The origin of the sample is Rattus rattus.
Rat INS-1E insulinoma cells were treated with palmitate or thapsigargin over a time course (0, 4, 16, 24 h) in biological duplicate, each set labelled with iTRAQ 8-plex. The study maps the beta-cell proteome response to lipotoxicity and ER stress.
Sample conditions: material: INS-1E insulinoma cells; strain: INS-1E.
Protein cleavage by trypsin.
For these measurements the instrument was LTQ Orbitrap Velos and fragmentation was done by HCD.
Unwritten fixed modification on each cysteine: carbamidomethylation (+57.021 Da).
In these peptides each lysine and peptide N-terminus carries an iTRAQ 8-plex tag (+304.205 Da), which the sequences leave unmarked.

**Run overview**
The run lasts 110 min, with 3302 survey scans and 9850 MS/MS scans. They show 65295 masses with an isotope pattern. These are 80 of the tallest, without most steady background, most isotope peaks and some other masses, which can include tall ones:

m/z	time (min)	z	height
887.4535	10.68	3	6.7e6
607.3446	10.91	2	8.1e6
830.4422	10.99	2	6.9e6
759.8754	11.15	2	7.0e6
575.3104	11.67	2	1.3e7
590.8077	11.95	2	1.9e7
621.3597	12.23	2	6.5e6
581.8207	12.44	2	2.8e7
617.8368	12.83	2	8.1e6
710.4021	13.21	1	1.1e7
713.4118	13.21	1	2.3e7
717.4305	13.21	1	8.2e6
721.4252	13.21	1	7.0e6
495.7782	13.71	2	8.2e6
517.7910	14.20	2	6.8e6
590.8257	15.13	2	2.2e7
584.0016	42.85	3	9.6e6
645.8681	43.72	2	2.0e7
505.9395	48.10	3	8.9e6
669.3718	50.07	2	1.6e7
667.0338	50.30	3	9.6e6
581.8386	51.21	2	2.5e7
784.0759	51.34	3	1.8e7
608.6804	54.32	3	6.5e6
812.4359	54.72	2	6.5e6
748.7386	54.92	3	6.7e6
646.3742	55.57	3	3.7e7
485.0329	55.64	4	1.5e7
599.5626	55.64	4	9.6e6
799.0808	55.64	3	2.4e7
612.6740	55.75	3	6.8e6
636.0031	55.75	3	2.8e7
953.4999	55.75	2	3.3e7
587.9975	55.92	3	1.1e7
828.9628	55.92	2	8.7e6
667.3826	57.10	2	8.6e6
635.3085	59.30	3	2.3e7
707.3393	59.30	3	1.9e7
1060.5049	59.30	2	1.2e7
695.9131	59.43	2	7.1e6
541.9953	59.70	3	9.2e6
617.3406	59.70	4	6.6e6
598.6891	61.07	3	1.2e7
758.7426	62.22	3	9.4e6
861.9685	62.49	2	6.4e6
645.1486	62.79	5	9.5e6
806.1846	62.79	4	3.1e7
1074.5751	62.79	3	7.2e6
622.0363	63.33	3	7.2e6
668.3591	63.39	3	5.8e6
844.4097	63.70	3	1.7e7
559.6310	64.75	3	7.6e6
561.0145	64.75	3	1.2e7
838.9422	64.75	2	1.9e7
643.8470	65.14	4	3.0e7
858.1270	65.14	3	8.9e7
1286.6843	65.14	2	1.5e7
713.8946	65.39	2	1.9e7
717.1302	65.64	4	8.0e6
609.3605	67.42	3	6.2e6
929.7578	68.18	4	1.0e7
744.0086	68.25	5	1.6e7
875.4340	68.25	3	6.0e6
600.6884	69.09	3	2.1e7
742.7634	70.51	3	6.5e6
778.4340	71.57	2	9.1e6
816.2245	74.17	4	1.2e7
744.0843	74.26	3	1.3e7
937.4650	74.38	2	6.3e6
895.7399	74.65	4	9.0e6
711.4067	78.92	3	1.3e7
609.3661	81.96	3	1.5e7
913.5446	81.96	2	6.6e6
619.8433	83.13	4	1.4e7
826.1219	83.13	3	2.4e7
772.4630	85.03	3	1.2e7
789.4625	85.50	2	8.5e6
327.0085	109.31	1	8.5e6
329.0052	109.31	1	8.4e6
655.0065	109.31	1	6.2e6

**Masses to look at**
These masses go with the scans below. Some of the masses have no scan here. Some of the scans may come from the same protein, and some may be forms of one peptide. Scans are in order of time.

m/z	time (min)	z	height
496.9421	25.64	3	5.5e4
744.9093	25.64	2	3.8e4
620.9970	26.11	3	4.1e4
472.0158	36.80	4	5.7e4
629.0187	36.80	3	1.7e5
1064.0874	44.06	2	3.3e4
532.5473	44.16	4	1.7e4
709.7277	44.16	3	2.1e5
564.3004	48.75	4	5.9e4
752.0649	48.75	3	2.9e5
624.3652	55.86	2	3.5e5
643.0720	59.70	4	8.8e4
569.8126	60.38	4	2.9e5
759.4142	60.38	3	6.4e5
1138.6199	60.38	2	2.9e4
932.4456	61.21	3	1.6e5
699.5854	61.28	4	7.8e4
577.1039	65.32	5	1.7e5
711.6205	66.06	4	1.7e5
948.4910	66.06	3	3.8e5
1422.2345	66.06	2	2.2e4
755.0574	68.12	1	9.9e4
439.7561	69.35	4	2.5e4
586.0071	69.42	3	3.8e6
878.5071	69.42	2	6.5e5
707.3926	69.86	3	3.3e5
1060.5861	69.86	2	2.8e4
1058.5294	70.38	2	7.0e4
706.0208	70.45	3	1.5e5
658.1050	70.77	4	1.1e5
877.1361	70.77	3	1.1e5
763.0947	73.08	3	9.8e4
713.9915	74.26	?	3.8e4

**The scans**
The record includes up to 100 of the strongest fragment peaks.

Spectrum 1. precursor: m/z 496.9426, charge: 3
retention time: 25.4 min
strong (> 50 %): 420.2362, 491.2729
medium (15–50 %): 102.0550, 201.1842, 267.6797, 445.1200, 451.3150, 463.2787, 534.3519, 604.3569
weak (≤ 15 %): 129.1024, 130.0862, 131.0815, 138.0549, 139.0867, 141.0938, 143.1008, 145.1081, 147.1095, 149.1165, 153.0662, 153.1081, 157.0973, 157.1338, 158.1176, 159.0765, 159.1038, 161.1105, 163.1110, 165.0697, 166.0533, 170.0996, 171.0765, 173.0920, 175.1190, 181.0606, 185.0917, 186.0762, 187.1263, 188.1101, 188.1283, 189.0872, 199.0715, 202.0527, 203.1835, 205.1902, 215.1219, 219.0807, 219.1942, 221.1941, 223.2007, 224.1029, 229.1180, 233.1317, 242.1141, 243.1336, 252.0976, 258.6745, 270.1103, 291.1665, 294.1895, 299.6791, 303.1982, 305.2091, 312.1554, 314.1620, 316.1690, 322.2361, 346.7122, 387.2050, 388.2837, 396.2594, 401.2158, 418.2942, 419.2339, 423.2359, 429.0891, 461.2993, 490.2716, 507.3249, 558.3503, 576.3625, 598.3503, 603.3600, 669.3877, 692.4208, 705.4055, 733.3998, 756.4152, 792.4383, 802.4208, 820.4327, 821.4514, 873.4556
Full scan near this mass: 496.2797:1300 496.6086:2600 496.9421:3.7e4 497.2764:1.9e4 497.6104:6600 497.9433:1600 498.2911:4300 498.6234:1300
Fragment ions:
* 451.32 = y1
* 598.35 = y2
* 299.68 = y2^2+
* 669.39 = y3
* 756.42 = y4
* 420.24 = b1
* 491.27 = b2
* 604.36 = b3
* 733.40 = b4
* 820.43 = b5
* 534.35 = y2-64
* 267.68 = y2-64^2+
* 291.17 = y2-17^2+
* 692.42 = y4-64
* 821.45 = y5-64
* 802.42 = b5-18
* 873.46 = b6-18
* 463.28 = a2
* 576.36 = a3
* 705.41 = a4
* 792.44 = a5
* 131.08 = int SA-28
* 159.08 = int SA
* 219.08 = int AM(+15.99)
* 243.13 = int LE
* 102.06 = immonium E
* 305.21 = whole tag
First choice: DALESAM(+15.99)K
Assignment confidence: confident, 99%
Not ruled out: none found
From: Protein transport protein sec16 (Sec16a, A0A8I5ZTA3, Rattus norvegicus)

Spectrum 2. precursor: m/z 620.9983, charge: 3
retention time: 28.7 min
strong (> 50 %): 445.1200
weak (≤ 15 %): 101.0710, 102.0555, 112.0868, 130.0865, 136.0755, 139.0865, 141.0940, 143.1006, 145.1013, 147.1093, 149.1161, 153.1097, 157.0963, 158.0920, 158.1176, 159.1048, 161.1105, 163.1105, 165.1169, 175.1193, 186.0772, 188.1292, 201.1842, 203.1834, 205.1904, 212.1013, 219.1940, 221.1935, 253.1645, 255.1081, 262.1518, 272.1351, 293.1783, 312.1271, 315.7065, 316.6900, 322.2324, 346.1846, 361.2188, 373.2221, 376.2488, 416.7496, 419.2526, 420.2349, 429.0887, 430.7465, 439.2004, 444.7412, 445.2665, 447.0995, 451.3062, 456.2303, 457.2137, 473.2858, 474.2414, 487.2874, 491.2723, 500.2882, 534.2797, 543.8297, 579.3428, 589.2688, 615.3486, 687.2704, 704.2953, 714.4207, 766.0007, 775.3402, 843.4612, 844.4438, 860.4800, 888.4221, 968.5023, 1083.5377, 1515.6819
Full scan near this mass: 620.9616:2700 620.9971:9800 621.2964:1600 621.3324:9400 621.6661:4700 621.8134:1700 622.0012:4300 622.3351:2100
Fragment ions:
* 175.12 = y1
* 346.18 = y3
* 474.24 = y4
* 589.27 = y5
* 704.30 = y6
* 775.34 = y7
* 888.42 = y8
* 419.25 = b1
* 316.69 = b3^2+
* 860.48 = b5
* 430.75 = b5^2+
* 487.29 = b6^2+
* 543.83 = b7^2+
* 579.34 = b8^2+
* 158.09 = y1-17
* 272.14 = y2-17
* 456.23 = y4-18
* 457.21 = y4-17
* 687.27 = y6-17
* 615.35 = b3-17
* 714.42 = b4-17
* 843.46 = b5-17
* 101.07 = immonium Q
* 102.06 = immonium E
* 112.09 = immonium R-17
First choice: NGRVEIIAN(+0.98)DQGNR
Assignment confidence: confident, 99%
Not ruled out: none found
From: Endoplasmic reticulum chaperone BiP (Hspa5, P06761, Rattus norvegicus)

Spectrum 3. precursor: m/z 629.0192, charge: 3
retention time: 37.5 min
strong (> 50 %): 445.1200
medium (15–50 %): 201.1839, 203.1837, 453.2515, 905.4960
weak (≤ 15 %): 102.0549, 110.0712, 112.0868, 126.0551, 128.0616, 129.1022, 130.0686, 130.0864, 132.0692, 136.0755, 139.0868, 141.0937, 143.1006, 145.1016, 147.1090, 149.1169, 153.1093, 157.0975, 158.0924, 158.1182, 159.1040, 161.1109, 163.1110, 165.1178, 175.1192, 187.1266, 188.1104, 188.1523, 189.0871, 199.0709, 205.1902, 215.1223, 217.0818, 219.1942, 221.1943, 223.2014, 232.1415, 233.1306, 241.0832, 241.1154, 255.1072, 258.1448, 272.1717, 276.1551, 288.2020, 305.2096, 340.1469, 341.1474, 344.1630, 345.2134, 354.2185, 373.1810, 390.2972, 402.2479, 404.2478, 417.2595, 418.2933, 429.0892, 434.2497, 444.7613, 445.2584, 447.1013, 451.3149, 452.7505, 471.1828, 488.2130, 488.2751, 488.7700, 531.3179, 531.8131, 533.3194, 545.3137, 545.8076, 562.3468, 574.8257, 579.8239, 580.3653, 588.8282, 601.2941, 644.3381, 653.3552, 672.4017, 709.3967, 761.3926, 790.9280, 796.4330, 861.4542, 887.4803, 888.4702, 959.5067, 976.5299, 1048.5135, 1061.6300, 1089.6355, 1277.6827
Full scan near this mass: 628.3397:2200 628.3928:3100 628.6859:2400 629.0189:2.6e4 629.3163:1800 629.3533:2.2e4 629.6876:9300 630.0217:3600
Fragment ions:
* 451.31 = y1
* 580.37 = y2
* 709.40 = y3
* 796.43 = y4
* 418.29 = b1
* 533.32 = b2
* 345.21 = b3^2+
* 905.50 = b5
* 453.25 = b5^2+
* 976.53 = b6
* 488.77 = b6^2+
* 1089.64 = b7
* 545.31 = b7^2+
* 588.83 = b8^2+
* 653.36 = b9^2+
* 562.35 = y2-18
* 672.40 = b3-17
* 887.48 = b5-18
* 888.47 = b5-17
* 959.51 = b6-17
* 579.82 = b8-18^2+
* 644.34 = b9-18^2+
* 390.30 = a1
* 1061.63 = a7
* 373.18 = int DRT
* 488.21 = int DRTD
* 102.05 = immonium E
* 112.09 = immonium R-17
* 305.21 = whole tag
* 545.81 = b7^2+ M+1
First choice: IDRTDAISEEK
Assignment confidence: confident, 99%
Not ruled out: none found
From: small monomeric GTPase (Sar1a, A0A8I5ZTV6, Rattus norvegicus)

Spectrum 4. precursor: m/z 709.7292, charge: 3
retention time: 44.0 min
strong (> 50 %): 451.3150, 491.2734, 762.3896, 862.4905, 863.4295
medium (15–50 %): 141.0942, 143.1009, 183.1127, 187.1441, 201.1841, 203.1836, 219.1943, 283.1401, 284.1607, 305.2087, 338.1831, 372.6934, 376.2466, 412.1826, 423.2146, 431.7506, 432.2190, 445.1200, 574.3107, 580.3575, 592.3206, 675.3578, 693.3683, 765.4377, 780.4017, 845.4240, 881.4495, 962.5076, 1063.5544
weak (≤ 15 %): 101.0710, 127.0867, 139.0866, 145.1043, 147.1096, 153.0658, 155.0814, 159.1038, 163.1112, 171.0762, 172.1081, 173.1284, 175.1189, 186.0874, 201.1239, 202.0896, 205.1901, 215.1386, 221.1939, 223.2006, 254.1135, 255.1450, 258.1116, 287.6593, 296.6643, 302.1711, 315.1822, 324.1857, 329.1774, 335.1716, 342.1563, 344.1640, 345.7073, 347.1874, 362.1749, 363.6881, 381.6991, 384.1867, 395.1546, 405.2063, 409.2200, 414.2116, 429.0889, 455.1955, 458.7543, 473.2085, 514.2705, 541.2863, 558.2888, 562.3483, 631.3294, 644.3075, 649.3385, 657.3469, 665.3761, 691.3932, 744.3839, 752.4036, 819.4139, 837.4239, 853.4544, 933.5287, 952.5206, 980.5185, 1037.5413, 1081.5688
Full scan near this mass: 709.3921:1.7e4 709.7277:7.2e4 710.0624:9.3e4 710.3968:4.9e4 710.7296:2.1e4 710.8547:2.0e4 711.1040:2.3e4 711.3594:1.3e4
Fragment ions:
* 451.32 = y1
* 580.36 = y2
* 765.44 = y4
* 862.49 = y5
* 431.75 = y5^2+
* 933.53 = y6
* 376.25 = b1
* 491.27 = b2
* 592.32 = b3
* 693.37 = b4
* 780.40 = b5
* 881.45 = b6
* 980.52 = b7
* 1081.57 = b8
* 562.35 = y2-18
* 691.39 = y3-17
* 345.71 = y3-18^2+
* 458.75 = y6-17^2+
* 665.38 = y10-18^2+
* 574.31 = b3-18
* 675.36 = b4-18
* 762.39 = b5-18
* 863.43 = b6-18
* 962.51 = b7-18
* 1063.55 = b8-18
* 752.40 = a5
* 853.45 = a6
* 952.52 = a7
* 127.09 = int PG-28
* 155.08 = int PG
* 173.13 = int TV-28
* 183.11 = int TV-18
* 186.09 = int GQ
* 187.14 = int TL-28
* 201.12 = int TV
* 215.14 = int TL
* 258.11 = int QE
* 283.14 = int PGQ
* 284.16 = int TVT-18
* 302.17 = int TVT
* 412.18 = int PGQE
* 101.07 = immonium Q
* 305.21 = whole tag
First choice: ADTTSTVTLAPGQEK
Assignment confidence: confident, 99%
Not ruled out: none found
From: Euchromatic histone lysine methyltransferase 1 (Ehmt1, A0A8I6AB09, Rattus norvegicus)

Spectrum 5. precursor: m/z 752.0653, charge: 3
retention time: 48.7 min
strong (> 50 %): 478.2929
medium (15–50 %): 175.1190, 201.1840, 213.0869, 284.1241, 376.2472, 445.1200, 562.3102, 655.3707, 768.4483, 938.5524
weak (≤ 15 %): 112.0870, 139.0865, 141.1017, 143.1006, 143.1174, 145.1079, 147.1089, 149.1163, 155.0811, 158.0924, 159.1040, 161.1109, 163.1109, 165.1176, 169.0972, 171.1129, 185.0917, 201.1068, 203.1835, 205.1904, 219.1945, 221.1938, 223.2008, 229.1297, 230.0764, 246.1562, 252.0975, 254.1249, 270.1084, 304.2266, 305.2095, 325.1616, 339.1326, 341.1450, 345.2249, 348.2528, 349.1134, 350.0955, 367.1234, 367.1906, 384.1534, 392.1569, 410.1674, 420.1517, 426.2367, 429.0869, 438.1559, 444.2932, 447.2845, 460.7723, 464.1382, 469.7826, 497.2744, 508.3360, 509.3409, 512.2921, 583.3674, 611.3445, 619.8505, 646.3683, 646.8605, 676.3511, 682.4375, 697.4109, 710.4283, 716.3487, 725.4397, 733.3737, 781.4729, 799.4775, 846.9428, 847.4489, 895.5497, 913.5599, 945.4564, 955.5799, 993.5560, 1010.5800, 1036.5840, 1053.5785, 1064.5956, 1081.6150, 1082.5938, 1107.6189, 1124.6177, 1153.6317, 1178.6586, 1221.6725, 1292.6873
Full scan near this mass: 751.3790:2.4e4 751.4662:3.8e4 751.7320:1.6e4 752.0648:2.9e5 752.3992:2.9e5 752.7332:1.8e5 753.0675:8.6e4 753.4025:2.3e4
Fragment ions:
* 175.12 = y1
* 246.16 = y2
* 345.22 = y3
* 444.29 = y4
* 955.58 = y9
* 478.29 = y9^2+
* 619.85 = y12^2+
* 655.37 = y13^2+
* 846.94 = y17^2+
* 376.25 = b1
* 447.28 = b2
* 562.31 = b3
* 676.35 = b4
* 733.37 = b5
* 945.46 = b7
* 158.09 = y1-17
* 229.13 = y2-17
* 583.37 = y5-17
* 697.41 = y6-17
* 768.45 = y7-17
* 938.55 = y9-17
* 469.78 = y9-17^2+
* 1053.58 = y10-17
* 1124.62 = y11-17
* 1221.67 = y12-17
* 611.34 = y12-17^2+
* 646.37 = y13-18^2+
* 646.86 = y13-17^2+
* 716.35 = b5-17
* 348.25 = a1
* 141.10 = int AP-28
* 143.12 = int GL-28
* 155.08 = int GP
* 169.10 = int AP
* 171.11 = int GL
* 185.09 = int PD-28
* 213.09 = int PD
* 230.08 = int DN
* 270.11 = int GPD
* 284.12 = int PDA
* 341.15 = int GPDA
* 384.15 = int DNGP
* 112.09 = immonium R-17
* 305.21 = whole tag
* 847.45 = y17^2+ M+1
First choice: AADNGPDAPADGLANRVVAR
Assignment confidence: confident, 99%
Not ruled out: none found
From: Protein FAM246A-like (LOC120095536, A0A8I6AW96, Rattus norvegicus)

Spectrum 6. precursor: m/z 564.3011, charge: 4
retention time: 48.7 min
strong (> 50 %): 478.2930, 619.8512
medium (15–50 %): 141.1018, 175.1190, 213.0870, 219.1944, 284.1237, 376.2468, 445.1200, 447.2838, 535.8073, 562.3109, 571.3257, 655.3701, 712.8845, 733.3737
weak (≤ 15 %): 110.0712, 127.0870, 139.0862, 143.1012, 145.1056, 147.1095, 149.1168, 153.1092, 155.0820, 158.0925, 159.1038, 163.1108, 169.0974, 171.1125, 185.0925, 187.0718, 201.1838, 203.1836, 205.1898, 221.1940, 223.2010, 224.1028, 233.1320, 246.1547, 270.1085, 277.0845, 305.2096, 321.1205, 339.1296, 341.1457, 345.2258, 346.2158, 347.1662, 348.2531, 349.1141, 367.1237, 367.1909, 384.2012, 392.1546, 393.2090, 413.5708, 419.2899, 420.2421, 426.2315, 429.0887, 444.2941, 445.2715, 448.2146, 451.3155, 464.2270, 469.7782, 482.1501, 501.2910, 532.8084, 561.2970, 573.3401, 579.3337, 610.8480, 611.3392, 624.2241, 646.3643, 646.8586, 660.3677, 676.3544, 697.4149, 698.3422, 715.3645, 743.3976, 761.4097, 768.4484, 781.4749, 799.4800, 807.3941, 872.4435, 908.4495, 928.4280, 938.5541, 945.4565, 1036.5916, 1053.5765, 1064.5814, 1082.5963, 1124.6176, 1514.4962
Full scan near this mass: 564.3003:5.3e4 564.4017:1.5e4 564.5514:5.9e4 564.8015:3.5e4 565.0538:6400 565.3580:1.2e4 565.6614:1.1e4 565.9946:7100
Same neutral mass as scan 5, at another charge and at about the same time. Shared peaks include scan 5's b7, y1, y2, y3, y4, y9^2+, y12^2+ and y13^2+.
Fragment ions:
* 175.12 = y1
* 246.15 = y2
* 345.23 = y3
* 444.29 = y4
* 478.29 = y9^2+
* 535.81 = y10^2+
* 571.33 = y11^2+
* 619.85 = y12^2+
* 413.57 = y12^3+
* 655.37 = y13^2+
* 712.88 = y14^2+
* 761.41 = y15^2+
* 376.25 = b1
* 447.28 = b2
* 562.31 = b3
* 676.35 = b4
* 733.37 = b5
* 945.46 = b7
* 158.09 = y1-17
* 697.41 = y6-17
* 768.45 = y7-17
* 938.55 = y9-17
* 469.78 = y9-17^2+
* 1053.58 = y10-17
* 1124.62 = y11-17
* 610.85 = y12-18^2+
* 611.34 = y12-17^2+
* 646.36 = y13-18^2+
* 646.86 = y13-17^2+
* 715.36 = b5-18
* 928.43 = b7-17
* 348.25 = a1
* 419.29 = a2
* 127.09 = int GP-28
* 141.10 = int AP-28
* 155.08 = int GP
* 169.10 = int AP
* 171.11 = int GL
* 185.09 = int PD-28
* 187.07 = int AD
* 213.09 = int PD
* 270.11 = int GPD
* 284.12 = int PDA
* 341.15 = int GPDA
* 305.21 = whole tag
First choice: AADNGPDAPADGLANRVVAR
Assignment confidence: confident, 99%
Not ruled out: none found
From: Protein FAM246A-like (LOC120095536, A0A8I6AW96, Rattus norvegicus)

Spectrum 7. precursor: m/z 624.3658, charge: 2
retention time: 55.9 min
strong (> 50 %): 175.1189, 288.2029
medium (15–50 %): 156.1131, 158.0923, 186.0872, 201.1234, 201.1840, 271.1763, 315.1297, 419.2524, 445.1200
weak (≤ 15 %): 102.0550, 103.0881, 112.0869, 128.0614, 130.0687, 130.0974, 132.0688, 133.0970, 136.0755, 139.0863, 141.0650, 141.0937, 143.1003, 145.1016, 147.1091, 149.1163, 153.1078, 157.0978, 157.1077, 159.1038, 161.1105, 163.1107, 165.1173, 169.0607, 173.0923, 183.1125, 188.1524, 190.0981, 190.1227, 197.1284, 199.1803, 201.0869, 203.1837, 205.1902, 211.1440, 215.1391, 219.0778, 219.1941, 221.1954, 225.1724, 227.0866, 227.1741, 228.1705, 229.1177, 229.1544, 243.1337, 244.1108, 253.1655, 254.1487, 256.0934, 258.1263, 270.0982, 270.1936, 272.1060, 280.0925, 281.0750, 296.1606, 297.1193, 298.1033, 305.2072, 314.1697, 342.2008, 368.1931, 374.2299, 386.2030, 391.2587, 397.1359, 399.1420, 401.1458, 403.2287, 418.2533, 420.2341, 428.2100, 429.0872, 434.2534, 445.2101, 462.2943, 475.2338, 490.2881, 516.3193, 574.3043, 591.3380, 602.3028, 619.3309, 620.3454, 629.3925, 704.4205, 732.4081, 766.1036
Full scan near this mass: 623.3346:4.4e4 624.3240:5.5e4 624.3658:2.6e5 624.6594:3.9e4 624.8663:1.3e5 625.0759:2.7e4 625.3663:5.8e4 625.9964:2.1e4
Fragment ions:
* 175.12 = y1
* 288.20 = y2
* 403.23 = y3
* 516.32 = y4
* 629.39 = y5
* 419.25 = b1
* 490.29 = b2
* 619.33 = b3
* 732.41 = b4
* 157.11 = y1-18
* 158.09 = y1-17
* 270.19 = y2-18
* 271.18 = y2-17
* 386.20 = y3-17
* 602.30 = b3-17
* 391.26 = a1
* 462.29 = a2
* 591.34 = a3
* 704.42 = a4
* 173.09 = int AE-28
* 199.18 = int LI-28
* 201.09 = int AE
* 201.12 = int ID-28
* 215.14 = int EL-28
* 227.17 = int LI
* 229.12 = int ID
* 243.13 = int EL
* 296.16 = int AEL-18
* 314.17 = int AEL
* 342.20 = int LID
* 102.06 = immonium E
* 112.09 = immonium R-17
* 305.21 = whole tag
First choice: NAELIDLR
Assignment confidence: confident, 99%
Not ruled out: none found
From: A-kinase anchoring protein 9 (Akap9, A0A0G2K548, Rattus norvegicus)

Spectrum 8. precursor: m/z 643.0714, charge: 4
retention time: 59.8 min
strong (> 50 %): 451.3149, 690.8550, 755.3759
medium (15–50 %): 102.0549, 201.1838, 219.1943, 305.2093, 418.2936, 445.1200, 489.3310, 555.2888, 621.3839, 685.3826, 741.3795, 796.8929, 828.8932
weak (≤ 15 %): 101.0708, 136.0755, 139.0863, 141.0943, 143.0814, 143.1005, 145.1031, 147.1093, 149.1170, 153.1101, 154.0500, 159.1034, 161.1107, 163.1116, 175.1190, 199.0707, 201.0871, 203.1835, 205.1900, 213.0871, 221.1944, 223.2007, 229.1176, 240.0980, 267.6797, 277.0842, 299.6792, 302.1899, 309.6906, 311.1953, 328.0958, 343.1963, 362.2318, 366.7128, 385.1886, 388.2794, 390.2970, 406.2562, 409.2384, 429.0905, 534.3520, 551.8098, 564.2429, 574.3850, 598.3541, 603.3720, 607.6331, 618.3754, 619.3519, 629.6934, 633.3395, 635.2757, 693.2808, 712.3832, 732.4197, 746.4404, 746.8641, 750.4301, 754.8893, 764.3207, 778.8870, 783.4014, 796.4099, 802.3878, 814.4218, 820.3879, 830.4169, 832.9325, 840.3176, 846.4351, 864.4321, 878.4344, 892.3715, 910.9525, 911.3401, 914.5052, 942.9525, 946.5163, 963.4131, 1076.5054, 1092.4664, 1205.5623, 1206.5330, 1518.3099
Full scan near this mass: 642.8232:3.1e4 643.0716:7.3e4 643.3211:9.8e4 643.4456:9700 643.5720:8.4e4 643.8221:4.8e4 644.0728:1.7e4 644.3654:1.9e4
Fragment ions:
* 451.31 = y1
* 598.35 = y2
* 299.68 = y2^2+
* 685.38 = y3
* 343.20 = y3^2+
* 814.42 = y4
* 1076.51 = y15^2+
* 418.29 = b1
* 489.33 = b2
* 618.38 = b3
* 746.44 = b4
* 946.52 = b6
* 551.81 = b7^2+
* 633.34 = b8^2+
* 690.86 = b9^2+
* 755.38 = b10^2+
* 828.89 = b11^2+
* 878.43 = b12^2+
* 942.95 = b13^2+
* 534.35 = y2-64
* 267.68 = y2-64^2+
* 621.38 = y3-64
* 311.20 = y3-64^2+
* 750.43 = y4-64
* 796.41 = y4-18
* 746.86 = b10-17^2+
* 820.39 = b11-17^2+
* 390.30 = a1
* 201.09 = int AE
* 229.12 = int VE
* 277.08 = int EM(+15.99)
* 564.24 = int ERYD
* 101.07 = immonium Q
* 102.05 = immonium E
* 136.08 = immonium Y
* 305.21 = whole tag
First choice: LAEQAERYDEM(+15.99)VESM(+15.99)K
Assignment confidence: confident, 99%
Not ruled out: none found
From: 14-3-3 protein epsilon (Ywhae, P62260, Rattus norvegicus)

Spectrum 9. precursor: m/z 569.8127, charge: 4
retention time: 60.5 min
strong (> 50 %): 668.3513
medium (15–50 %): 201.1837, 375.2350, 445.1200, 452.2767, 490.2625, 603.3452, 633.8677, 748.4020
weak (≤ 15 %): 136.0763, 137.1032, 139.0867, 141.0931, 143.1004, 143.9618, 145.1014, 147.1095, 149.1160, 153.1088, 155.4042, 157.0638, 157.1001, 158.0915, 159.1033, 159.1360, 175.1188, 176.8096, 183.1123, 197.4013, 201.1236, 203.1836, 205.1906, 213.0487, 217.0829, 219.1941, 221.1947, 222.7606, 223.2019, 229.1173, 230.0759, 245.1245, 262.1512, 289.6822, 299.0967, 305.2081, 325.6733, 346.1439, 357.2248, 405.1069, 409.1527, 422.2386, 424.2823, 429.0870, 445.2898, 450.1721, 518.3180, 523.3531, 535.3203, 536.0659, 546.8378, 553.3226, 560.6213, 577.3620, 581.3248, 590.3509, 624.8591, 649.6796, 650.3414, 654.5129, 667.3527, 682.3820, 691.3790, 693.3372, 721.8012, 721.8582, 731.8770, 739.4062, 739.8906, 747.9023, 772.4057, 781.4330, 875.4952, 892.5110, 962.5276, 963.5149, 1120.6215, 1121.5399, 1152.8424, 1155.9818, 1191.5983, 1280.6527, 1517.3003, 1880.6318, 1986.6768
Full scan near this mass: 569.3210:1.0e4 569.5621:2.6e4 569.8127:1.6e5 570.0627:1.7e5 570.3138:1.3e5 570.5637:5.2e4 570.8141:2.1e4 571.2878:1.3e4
Fragment ions:
* 175.12 = y1
* 262.15 = y2
* 375.24 = y3
* 490.26 = y4
* 603.35 = y5
* 518.32 = y6^2+
* 546.84 = y7^2+
* 590.35 = y8^2+
* 633.87 = y9^2+
* 691.38 = y10^2+
* 748.40 = y11^2+
* 452.28 = b1
* 553.32 = b2
* 668.35 = b3
* 781.43 = b4
* 158.09 = y1-17
* 245.12 = y2-17
* 357.22 = y3-18
* 624.86 = y9-18^2+
* 682.38 = y10-18^2+
* 739.41 = y11-18^2+
* 739.89 = y11-17^2+
* 535.32 = b2-18
* 650.34 = b3-18
* 424.28 = a1
* 183.11 = int LS-18
* 201.12 = int LS
* 217.08 = int TD
* 229.12 = int DI
* 230.08 = int ND
* 577.36 = int SGK
* 305.21 = whole tag
First choice: FTDINDSSGKLDLSR
Assignment confidence: confident, 99%
Not ruled out: none found
From: WW domain-containing oxidoreductase (AABR07043897.1, A0ABK0L3D1, Rattus norvegicus)

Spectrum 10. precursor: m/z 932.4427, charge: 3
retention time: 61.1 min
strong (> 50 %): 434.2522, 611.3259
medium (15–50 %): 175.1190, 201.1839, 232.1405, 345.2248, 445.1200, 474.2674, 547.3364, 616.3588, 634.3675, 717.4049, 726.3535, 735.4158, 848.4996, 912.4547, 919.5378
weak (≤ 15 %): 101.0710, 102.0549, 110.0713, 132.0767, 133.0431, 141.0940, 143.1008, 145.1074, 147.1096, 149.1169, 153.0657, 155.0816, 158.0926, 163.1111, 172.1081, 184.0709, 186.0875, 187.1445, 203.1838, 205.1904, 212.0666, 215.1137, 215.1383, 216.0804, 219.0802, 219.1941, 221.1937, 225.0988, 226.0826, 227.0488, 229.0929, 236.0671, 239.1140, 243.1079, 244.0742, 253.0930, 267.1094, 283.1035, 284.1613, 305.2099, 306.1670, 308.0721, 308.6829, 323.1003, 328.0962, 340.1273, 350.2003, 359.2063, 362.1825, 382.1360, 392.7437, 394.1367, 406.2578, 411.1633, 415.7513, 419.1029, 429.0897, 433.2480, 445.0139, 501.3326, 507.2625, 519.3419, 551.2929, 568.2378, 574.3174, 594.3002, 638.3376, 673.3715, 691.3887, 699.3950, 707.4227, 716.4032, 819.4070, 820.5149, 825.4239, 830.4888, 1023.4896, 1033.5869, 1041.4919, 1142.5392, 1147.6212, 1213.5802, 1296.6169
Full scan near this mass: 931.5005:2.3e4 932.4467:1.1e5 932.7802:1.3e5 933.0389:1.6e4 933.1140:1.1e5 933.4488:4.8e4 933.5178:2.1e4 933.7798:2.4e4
Fragment ions:
* 175.12 = y1
* 232.14 = y2
* 345.22 = y3
* 474.27 = y4
* 611.33 = y5
* 306.17 = y5^2+
* 726.35 = y6
* 825.42 = y7
* 912.45 = y8
* 1041.49 = y9
* 1142.54 = y10
* 1213.58 = y11
* 434.25 = b1
* 547.34 = b2
* 634.37 = b3
* 735.42 = b4
* 848.50 = b5
* 919.54 = b6
* 1033.59 = b7
* 1147.62 = b8
* 158.09 = y1-17
* 215.11 = y2-17
* 594.30 = y5-17
* 1023.49 = y9-18
* 1296.62 = y12-64
* 616.36 = b3-18
* 717.40 = b4-18
* 830.49 = b5-18
* 406.26 = a1
* 519.34 = a2
* 707.42 = a4
* 820.51 = a5
* 186.09 = int AN
* 187.14 = int TL-28
* 215.14 = int TL
* 219.08 = int M(+15.99)A
* 225.10 = int DH-28
* 229.09 = int NN
* 239.11 = int HE-28
* 243.11 = int NQ
* 253.09 = int DH
* 267.11 = int HE
* 308.07 = int CM(+15.99)
* 382.14 = int DHE
* 101.07 = immonium Q
* 102.05 = immonium E
* 110.07 = immonium H
* 133.04 = immonium C(cam)
* 305.21 = whole tag
First choice: EISTLANNQCM(+15.99)ATESVDHELGR
Assignment confidence: confident, 99%
Not ruled out: none found
From: Euchromatic histone lysine methyltransferase 1 (Ehmt1, A0A8I6AB09, Rattus norvegicus)

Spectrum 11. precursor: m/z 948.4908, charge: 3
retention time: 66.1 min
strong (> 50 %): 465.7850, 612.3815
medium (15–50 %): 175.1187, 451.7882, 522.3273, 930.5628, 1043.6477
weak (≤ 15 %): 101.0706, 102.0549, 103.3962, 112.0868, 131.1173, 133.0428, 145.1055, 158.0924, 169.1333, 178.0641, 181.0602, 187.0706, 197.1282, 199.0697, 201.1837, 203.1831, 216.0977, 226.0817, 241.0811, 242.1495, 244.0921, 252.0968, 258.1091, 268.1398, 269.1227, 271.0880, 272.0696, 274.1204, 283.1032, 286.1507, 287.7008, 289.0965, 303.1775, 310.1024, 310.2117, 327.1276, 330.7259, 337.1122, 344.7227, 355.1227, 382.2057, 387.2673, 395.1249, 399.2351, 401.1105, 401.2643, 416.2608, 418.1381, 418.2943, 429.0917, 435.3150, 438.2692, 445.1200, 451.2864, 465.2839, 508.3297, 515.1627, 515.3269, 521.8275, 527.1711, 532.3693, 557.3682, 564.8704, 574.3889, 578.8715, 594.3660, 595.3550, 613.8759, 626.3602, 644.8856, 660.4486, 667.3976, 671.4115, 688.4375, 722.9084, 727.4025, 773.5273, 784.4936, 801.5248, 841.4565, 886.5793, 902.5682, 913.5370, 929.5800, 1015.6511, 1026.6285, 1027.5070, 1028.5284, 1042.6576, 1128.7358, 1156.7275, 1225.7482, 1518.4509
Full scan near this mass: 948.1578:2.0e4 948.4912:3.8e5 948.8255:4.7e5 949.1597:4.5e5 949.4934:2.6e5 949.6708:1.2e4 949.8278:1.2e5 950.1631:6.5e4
Fragment ions:
* 175.12 = y1
* 303.18 = y2
* 416.26 = y3
* 515.33 = y4
* 612.38 = y5
* 727.40 = y6
* 841.46 = y7
* 1027.51 = y9
* 418.29 = b1
* 574.39 = b2
* 287.70 = b2^2+
* 688.44 = b3
* 344.72 = b3^2+
* 801.52 = b4
* 401.26 = b4^2+
* 930.56 = b5
* 465.79 = b5^2+
* 1043.65 = b6
* 522.33 = b6^2+
* 1156.73 = b7
* 578.87 = b7^2+
* 722.91 = b9^2+
* 158.09 = y1-17
* 286.15 = y2-17
* 399.24 = y3-17
* 595.36 = y5-17
* 557.37 = b2-17
* 671.41 = b3-17
* 784.49 = b4-17
* 913.54 = b5-17
* 1026.63 = b6-17
* 660.45 = a3
* 773.53 = a4
* 902.57 = a5
* 1015.65 = a6
* 1128.74 = a7
* 169.13 = int PV-28
* 187.07 = int EG
* 197.13 = int PV
* 216.10 = int EN-28
* 226.08 = int EN-18
* 242.15 = int LQ
* 244.09 = int EN
* 258.11 = int QE
* 274.12 = int IC
* 289.10 = int CQ
* 310.21 = int PVL
* 327.13 = int NDP
* 418.14 = int CQE
* 438.27 = int PVLQ
* 101.07 = immonium Q
* 102.05 = immonium E
* 112.09 = immonium R-17
* 133.04 = immonium C(cam)
First choice: LRNIELICQENEGENDPVLQR
Assignment confidence: confident, 99%
Not ruled out: none found
From: Microtubule-associated protein RP/EB family member 1 (Mapre1, Q66HR2, Rattus norvegicus)

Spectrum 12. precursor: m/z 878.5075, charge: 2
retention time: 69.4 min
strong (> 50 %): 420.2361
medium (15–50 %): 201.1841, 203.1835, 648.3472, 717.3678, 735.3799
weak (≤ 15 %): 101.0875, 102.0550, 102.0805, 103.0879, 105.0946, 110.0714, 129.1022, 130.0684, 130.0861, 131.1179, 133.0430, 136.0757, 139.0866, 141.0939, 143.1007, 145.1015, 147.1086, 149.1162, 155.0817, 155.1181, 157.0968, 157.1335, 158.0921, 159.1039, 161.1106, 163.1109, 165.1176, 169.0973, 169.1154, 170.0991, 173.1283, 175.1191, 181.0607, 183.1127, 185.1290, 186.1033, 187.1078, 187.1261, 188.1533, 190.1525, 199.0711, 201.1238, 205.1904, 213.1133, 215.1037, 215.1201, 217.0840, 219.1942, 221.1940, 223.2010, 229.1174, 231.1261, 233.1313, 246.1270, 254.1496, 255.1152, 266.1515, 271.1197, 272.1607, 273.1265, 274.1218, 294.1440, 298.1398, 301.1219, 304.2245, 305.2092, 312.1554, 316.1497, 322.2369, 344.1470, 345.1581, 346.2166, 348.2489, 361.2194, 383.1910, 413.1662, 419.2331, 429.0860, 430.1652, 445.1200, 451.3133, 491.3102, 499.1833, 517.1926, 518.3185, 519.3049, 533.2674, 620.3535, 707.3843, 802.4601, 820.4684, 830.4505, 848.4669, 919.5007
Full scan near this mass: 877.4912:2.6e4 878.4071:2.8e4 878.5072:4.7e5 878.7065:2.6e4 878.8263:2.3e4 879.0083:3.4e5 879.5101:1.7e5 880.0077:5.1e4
Fragment ions:
* 451.31 = y1
* 420.24 = b1
* 519.30 = b2
* 648.35 = b3
* 735.38 = b4
* 848.47 = b5
* 919.50 = b6
* 717.37 = b4-18
* 830.45 = b5-18
* 491.31 = a2
* 620.35 = a3
* 707.38 = a4
* 820.47 = a5
* 254.15 = int SLA-18
* 272.16 = int SLA
* 298.14 = int VES-18
* 316.15 = int VES
* 345.16 = int ALC
* 102.06 = immonium E
* 133.04 = immonium C(cam)
* 305.21 = whole tag
First choice: DVESLALCLK
Assignment confidence: confident, 99%
Not ruled out: none found
From: Fatty-acid amide hydrolase 1 (Faah, P97612, Rattus norvegicus)

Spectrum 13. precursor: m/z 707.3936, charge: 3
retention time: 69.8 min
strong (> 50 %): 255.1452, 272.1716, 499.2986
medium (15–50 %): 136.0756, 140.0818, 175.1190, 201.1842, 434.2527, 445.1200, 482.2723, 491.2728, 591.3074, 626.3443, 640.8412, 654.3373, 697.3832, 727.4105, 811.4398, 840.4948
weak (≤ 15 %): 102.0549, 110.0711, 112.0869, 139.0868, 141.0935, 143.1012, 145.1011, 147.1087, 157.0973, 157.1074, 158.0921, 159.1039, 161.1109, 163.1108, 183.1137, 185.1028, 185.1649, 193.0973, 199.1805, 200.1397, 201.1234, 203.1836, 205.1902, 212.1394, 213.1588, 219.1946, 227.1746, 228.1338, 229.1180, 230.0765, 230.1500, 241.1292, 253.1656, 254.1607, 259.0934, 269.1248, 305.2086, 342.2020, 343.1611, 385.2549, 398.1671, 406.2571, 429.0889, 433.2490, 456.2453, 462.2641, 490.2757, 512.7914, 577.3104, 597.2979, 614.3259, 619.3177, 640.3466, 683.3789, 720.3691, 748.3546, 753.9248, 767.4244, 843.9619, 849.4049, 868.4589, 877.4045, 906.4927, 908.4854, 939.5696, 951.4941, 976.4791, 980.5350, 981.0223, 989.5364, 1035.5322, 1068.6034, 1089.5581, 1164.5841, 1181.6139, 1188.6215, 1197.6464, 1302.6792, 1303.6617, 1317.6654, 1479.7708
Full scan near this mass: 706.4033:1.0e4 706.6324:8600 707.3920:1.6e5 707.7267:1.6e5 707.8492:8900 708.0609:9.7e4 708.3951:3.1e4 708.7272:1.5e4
Fragment ions:
* 175.12 = y1
* 272.17 = y2
* 385.25 = y3
* 499.30 = y4
* 614.33 = y5
* 727.41 = y6
* 840.49 = y7
* 939.57 = y8
* 1068.60 = y9
* 1197.65 = y10
* 843.96 = y14^2+
* 434.25 = b1
* 491.27 = b2
* 654.34 = b3
* 767.42 = b4
* 462.26 = b5^2+
* 1181.61 = b7
* 591.31 = b7^2+
* 640.84 = b8^2+
* 697.38 = b9^2+
* 753.92 = b10^2+
* 811.44 = b11^2+
* 868.46 = b12^2+
* 157.11 = y1-18
* 158.09 = y1-17
* 254.16 = y2-18
* 255.15 = y2-17
* 482.27 = y4-17
* 597.30 = y5-17
* 906.49 = b5-17
* 1035.53 = b6-17
* 1164.58 = b7-17
* 406.26 = a1
* 626.34 = a3
* 185.16 = int VL-28
* 199.18 = int LL-28
* 200.14 = int NI-28
* 201.12 = int EV-28
* 213.16 = int VL
* 227.17 = int LL
* 228.13 = int NI
* 229.12 = int EV
* 230.08 = int DN
* 259.09 = int EE
* 342.20 = int EVL
* 343.16 = int LDN
* 433.25 = int YLR
* 456.25 = int LLDN
* 490.28 = int GYLR
* 102.05 = immonium E
* 112.09 = immonium R-17
* 136.08 = immonium Y
* 305.21 = whole tag
First choice: EGYLREEVLLDNIPR
Assignment confidence: confident, 99%
Not ruled out: none found
From: WASH complex subunit 5 (Washc5, A0A8I6AFP0, Rattus norvegicus)

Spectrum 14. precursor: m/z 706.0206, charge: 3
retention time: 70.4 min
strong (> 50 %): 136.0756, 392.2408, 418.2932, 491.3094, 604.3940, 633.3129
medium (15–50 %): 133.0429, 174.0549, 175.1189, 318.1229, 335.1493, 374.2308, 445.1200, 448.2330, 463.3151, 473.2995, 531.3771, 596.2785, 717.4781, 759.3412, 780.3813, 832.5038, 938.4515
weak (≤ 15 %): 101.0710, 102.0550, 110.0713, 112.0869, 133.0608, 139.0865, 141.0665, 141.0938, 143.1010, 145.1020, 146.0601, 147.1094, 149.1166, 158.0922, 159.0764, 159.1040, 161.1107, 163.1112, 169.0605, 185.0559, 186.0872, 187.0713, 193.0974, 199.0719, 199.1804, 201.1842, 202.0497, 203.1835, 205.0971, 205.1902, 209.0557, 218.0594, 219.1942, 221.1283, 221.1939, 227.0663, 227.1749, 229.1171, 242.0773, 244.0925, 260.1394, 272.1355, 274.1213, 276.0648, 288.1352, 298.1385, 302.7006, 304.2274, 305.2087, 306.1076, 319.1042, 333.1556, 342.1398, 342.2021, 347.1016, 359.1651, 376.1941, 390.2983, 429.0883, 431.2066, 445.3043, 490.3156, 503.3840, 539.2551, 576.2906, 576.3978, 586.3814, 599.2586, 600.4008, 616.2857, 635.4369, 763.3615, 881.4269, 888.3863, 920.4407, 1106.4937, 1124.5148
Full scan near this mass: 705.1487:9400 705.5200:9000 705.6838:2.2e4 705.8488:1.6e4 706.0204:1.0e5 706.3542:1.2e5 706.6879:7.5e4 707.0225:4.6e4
Fragment ions:
* 175.12 = y1
* 335.15 = y2
* 448.23 = y3
* 576.29 = y4
* 633.31 = y5
* 780.38 = y6
* 881.43 = y7
* 938.45 = y8
* 1124.51 = y10
* 392.24 = b1
* 491.31 = b2
* 604.39 = b3
* 717.48 = b4
* 832.50 = b5
* 158.09 = y1-17
* 318.12 = y2-17
* 431.21 = y3-17
* 616.29 = y5-17
* 763.36 = y6-17
* 920.44 = y8-18
* 1106.49 = y10-18
* 473.30 = b2-18
* 586.38 = b3-18
* 463.32 = a2
* 576.40 = a3
* 141.07 = int GT-18
* 159.08 = int GT
* 169.06 = int GE-18
* 186.09 = int GQ
* 187.07 = int GE
* 199.18 = int LL-28
* 205.10 = int FG
* 218.06 = int CG
* 227.17 = int LL
* 229.12 = int LD
* 244.09 = int GEG
* 274.12 = int LC
* 276.06 = int DC
* 333.16 = int FGQ
* 342.20 = int LLD
* 347.10 = int CGE
* 101.07 = immonium Q
* 102.06 = immonium E
* 112.09 = immonium R-17
* 133.04 = immonium C(cam)
* 305.21 = whole tag
First choice: SVLLDCGEGTFGQLCR
Assignment confidence: confident, 99%
Not ruled out: none found
From: Zinc phosphodiesterase ELAC protein 2 (Elac2, A0A8I6AHK2, Rattus norvegicus)

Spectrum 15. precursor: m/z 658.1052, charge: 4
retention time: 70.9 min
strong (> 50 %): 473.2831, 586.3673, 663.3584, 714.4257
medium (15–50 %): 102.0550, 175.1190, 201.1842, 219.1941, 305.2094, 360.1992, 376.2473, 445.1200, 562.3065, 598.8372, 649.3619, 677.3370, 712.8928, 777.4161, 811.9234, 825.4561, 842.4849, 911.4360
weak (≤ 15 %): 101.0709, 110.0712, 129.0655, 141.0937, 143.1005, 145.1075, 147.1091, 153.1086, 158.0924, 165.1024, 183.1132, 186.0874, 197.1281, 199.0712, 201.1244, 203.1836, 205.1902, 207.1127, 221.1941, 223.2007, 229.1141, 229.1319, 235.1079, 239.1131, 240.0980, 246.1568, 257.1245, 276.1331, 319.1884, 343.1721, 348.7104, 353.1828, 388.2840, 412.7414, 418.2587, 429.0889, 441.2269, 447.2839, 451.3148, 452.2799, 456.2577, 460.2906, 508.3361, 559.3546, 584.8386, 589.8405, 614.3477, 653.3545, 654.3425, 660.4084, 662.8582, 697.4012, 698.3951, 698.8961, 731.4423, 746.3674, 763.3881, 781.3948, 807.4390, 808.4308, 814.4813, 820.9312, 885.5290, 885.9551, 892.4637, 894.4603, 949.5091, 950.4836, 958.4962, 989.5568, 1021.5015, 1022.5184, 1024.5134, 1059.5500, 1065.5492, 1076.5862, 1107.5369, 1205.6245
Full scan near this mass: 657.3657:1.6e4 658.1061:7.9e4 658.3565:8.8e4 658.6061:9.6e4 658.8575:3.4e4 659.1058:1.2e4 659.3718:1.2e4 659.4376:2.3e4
Fragment ions:
* 175.12 = y1
* 246.16 = y2
* 360.20 = y3
* 473.28 = y4
* 586.37 = y5
* 714.43 = y6
* 842.48 = y7
* 989.56 = y8
* 1076.59 = y9
* 1205.62 = y10
* 376.25 = b1
* 447.28 = b2
* 562.31 = b3
* 677.34 = b4
* 598.84 = b6^2+
* 663.36 = b7^2+
* 712.89 = b8^2+
* 777.42 = b9^2+
* 820.93 = b10^2+
* 894.46 = b11^2+
* 958.50 = b12^2+
* 1022.52 = b13^2+
* 158.09 = y1-17
* 229.13 = y2-17
* 343.17 = y3-17
* 456.26 = y4-17
* 697.40 = y6-17
* 825.46 = y7-17
* 1059.55 = y9-17
* 746.37 = b5-18
* 589.84 = b6-18^2+
* 811.92 = b10-18^2+
* 885.96 = b11-17^2+
* 186.09 = int NA
* 201.12 = int EV-28
* 207.11 = int SF-28
* 229.11 = int EV
* 235.11 = int SF
* 257.12 = int QQ
* 276.13 = int FQ
* 101.07 = immonium Q
* 102.06 = immonium E
* 305.21 = whole tag
* 698.40 = y6-17 M+1
First choice: AADDSKEVESFQQLLNAR
Assignment confidence: confident, 99%
Not ruled out: none found
From: Vacuolar protein sorting-associated protein 52 homolog (Vps52, O55166, Rattus norvegicus)

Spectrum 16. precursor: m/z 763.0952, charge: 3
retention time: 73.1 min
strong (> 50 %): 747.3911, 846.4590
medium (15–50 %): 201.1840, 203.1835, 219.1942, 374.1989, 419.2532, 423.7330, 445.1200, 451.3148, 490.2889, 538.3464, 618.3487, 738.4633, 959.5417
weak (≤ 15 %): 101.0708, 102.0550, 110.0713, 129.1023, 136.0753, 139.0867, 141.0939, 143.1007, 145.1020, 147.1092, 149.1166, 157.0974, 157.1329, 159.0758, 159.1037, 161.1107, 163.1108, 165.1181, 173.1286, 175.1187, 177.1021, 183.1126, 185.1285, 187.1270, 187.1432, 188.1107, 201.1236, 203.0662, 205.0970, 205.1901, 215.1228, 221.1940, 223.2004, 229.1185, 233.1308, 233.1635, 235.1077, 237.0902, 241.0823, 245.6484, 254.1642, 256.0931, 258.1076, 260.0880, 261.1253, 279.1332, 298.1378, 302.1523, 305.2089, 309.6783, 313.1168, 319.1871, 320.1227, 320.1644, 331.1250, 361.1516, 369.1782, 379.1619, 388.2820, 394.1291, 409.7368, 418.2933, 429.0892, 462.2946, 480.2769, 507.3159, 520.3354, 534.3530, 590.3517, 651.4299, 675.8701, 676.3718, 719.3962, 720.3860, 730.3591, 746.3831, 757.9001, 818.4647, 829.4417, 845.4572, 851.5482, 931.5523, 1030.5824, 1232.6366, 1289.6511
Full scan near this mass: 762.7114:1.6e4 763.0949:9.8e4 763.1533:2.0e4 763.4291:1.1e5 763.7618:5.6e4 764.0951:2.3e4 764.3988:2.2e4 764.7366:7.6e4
Fragment ions:
* 451.31 = y1
* 538.35 = y2
* 651.43 = y3
* 738.46 = y4
* 851.55 = y5
* 419.25 = b1
* 490.29 = b2
* 618.35 = b3
* 747.39 = b4
* 846.46 = b5
* 959.54 = b6
* 1030.58 = b7
* 1232.64 = b9
* 1289.65 = b10
* 520.34 = y2-18
* 730.36 = b4-17
* 462.29 = a2
* 590.35 = a3
* 719.40 = a4
* 818.46 = a5
* 931.55 = a6
* 157.13 = int LA-28
* 159.08 = int AS
* 173.13 = int LS-28
* 177.10 = int GF-28
* 183.11 = int LS-18
* 185.13 = int LA
* 201.12 = int LS
* 203.07 = int SD
* 205.10 = int GF
* 229.12 = int EV
* 258.11 = int QE
* 260.09 = int SDG
* 320.12 = int DGF
* 331.13 = int ASDG
* 101.07 = immonium Q
* 102.06 = immonium E
* 305.21 = whole tag
First choice: NAQEVLASDGFLSLSK
Assignment confidence: confident, 99%
Not ruled out: none found
From: BTB/POZ domain-containing protein 9 (Btbd9, Q5PQR3, Rattus norvegicus)

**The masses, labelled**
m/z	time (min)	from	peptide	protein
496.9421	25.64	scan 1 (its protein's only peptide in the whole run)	DALESAM(+15.99)K	Sec16a (rests on one peptide)
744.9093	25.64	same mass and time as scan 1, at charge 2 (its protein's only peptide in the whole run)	DALESAM(+15.99)K	Sec16a (rests on one peptide)
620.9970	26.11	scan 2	NGRVEIIAN(+0.98)DQGNR	Hspa5
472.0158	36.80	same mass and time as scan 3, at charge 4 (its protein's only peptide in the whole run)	IDRTDAISEEK	Sar1a (rests on one peptide)
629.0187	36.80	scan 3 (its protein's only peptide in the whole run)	IDRTDAISEEK	Sar1a (rests on one peptide)
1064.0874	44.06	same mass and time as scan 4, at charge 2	ADTTSTVTLAPGQEK	Ehmt1
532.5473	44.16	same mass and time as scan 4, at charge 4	ADTTSTVTLAPGQEK	Ehmt1
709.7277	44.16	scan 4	ADTTSTVTLAPGQEK	Ehmt1
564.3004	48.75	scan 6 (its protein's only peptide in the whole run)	AADNGPDAPADGLANRVVAR	Protein FAM246A-like (A0A8I6AW96) (rests on one peptide)
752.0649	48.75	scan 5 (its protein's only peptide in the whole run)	AADNGPDAPADGLANRVVAR	Protein FAM246A-like (A0A8I6AW96) (rests on one peptide)
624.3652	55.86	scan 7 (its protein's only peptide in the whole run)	NAELIDLR	Akap9 (rests on one peptide)
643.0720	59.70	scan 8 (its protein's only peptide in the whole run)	LAEQAERYDEM(+15.99)VESM(+15.99)K	Ywhae (rests on one peptide)
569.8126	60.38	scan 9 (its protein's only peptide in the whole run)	FTDINDSSGKLDLSR	WW domain-containing oxidoreductase (A0ABK0L3D1) (rests on one peptide)
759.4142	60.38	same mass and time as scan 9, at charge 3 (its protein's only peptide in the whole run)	FTDINDSSGKLDLSR	WW domain-containing oxidoreductase (A0ABK0L3D1) (rests on one peptide)
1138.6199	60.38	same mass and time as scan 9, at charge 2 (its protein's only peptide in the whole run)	FTDINDSSGKLDLSR	WW domain-containing oxidoreductase (A0ABK0L3D1) (rests on one peptide)
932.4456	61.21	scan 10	EISTLANNQCM(+15.99)ATESVDHELGR	Ehmt1
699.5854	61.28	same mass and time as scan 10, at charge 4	EISTLANNQCM(+15.99)ATESVDHELGR	Ehmt1
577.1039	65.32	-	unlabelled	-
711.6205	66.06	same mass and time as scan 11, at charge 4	LRNIELICQENEGENDPVLQR	Mapre1
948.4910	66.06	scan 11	LRNIELICQENEGENDPVLQR	Mapre1
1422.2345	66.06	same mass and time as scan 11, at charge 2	LRNIELICQENEGENDPVLQR	Mapre1
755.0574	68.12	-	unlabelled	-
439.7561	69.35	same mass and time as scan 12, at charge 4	DVESLALCLK	Faah
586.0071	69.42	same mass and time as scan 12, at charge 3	DVESLALCLK	Faah
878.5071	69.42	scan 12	DVESLALCLK	Faah
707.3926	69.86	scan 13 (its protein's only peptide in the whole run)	EGYLREEVLLDNIPR	Washc5 (rests on one peptide)
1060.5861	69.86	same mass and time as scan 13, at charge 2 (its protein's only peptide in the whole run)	EGYLREEVLLDNIPR	Washc5 (rests on one peptide)
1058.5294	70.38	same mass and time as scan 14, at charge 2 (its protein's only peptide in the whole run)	SVLLDCGEGTFGQLCR	Elac2 (rests on one peptide)
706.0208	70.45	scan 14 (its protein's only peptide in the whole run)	SVLLDCGEGTFGQLCR	Elac2 (rests on one peptide)
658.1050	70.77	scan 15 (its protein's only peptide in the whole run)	AADDSKEVESFQQLLNAR	Vps52 (rests on one peptide)
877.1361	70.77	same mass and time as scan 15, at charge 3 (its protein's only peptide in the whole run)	AADDSKEVESFQQLLNAR	Vps52 (rests on one peptide)
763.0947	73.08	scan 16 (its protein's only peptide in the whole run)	NAQEVLASDGFLSLSK	Btbd9 (rests on one peptide)
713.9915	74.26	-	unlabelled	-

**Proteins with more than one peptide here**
- Scans 4 and 10: 2 peptides of Euchromatic histone lysine methyltransferase 1 (Ehmt1, A0A8I6AB09, Rattus norvegicus). These scans cover residues 661-682 and 775-789 of its 1426 residues.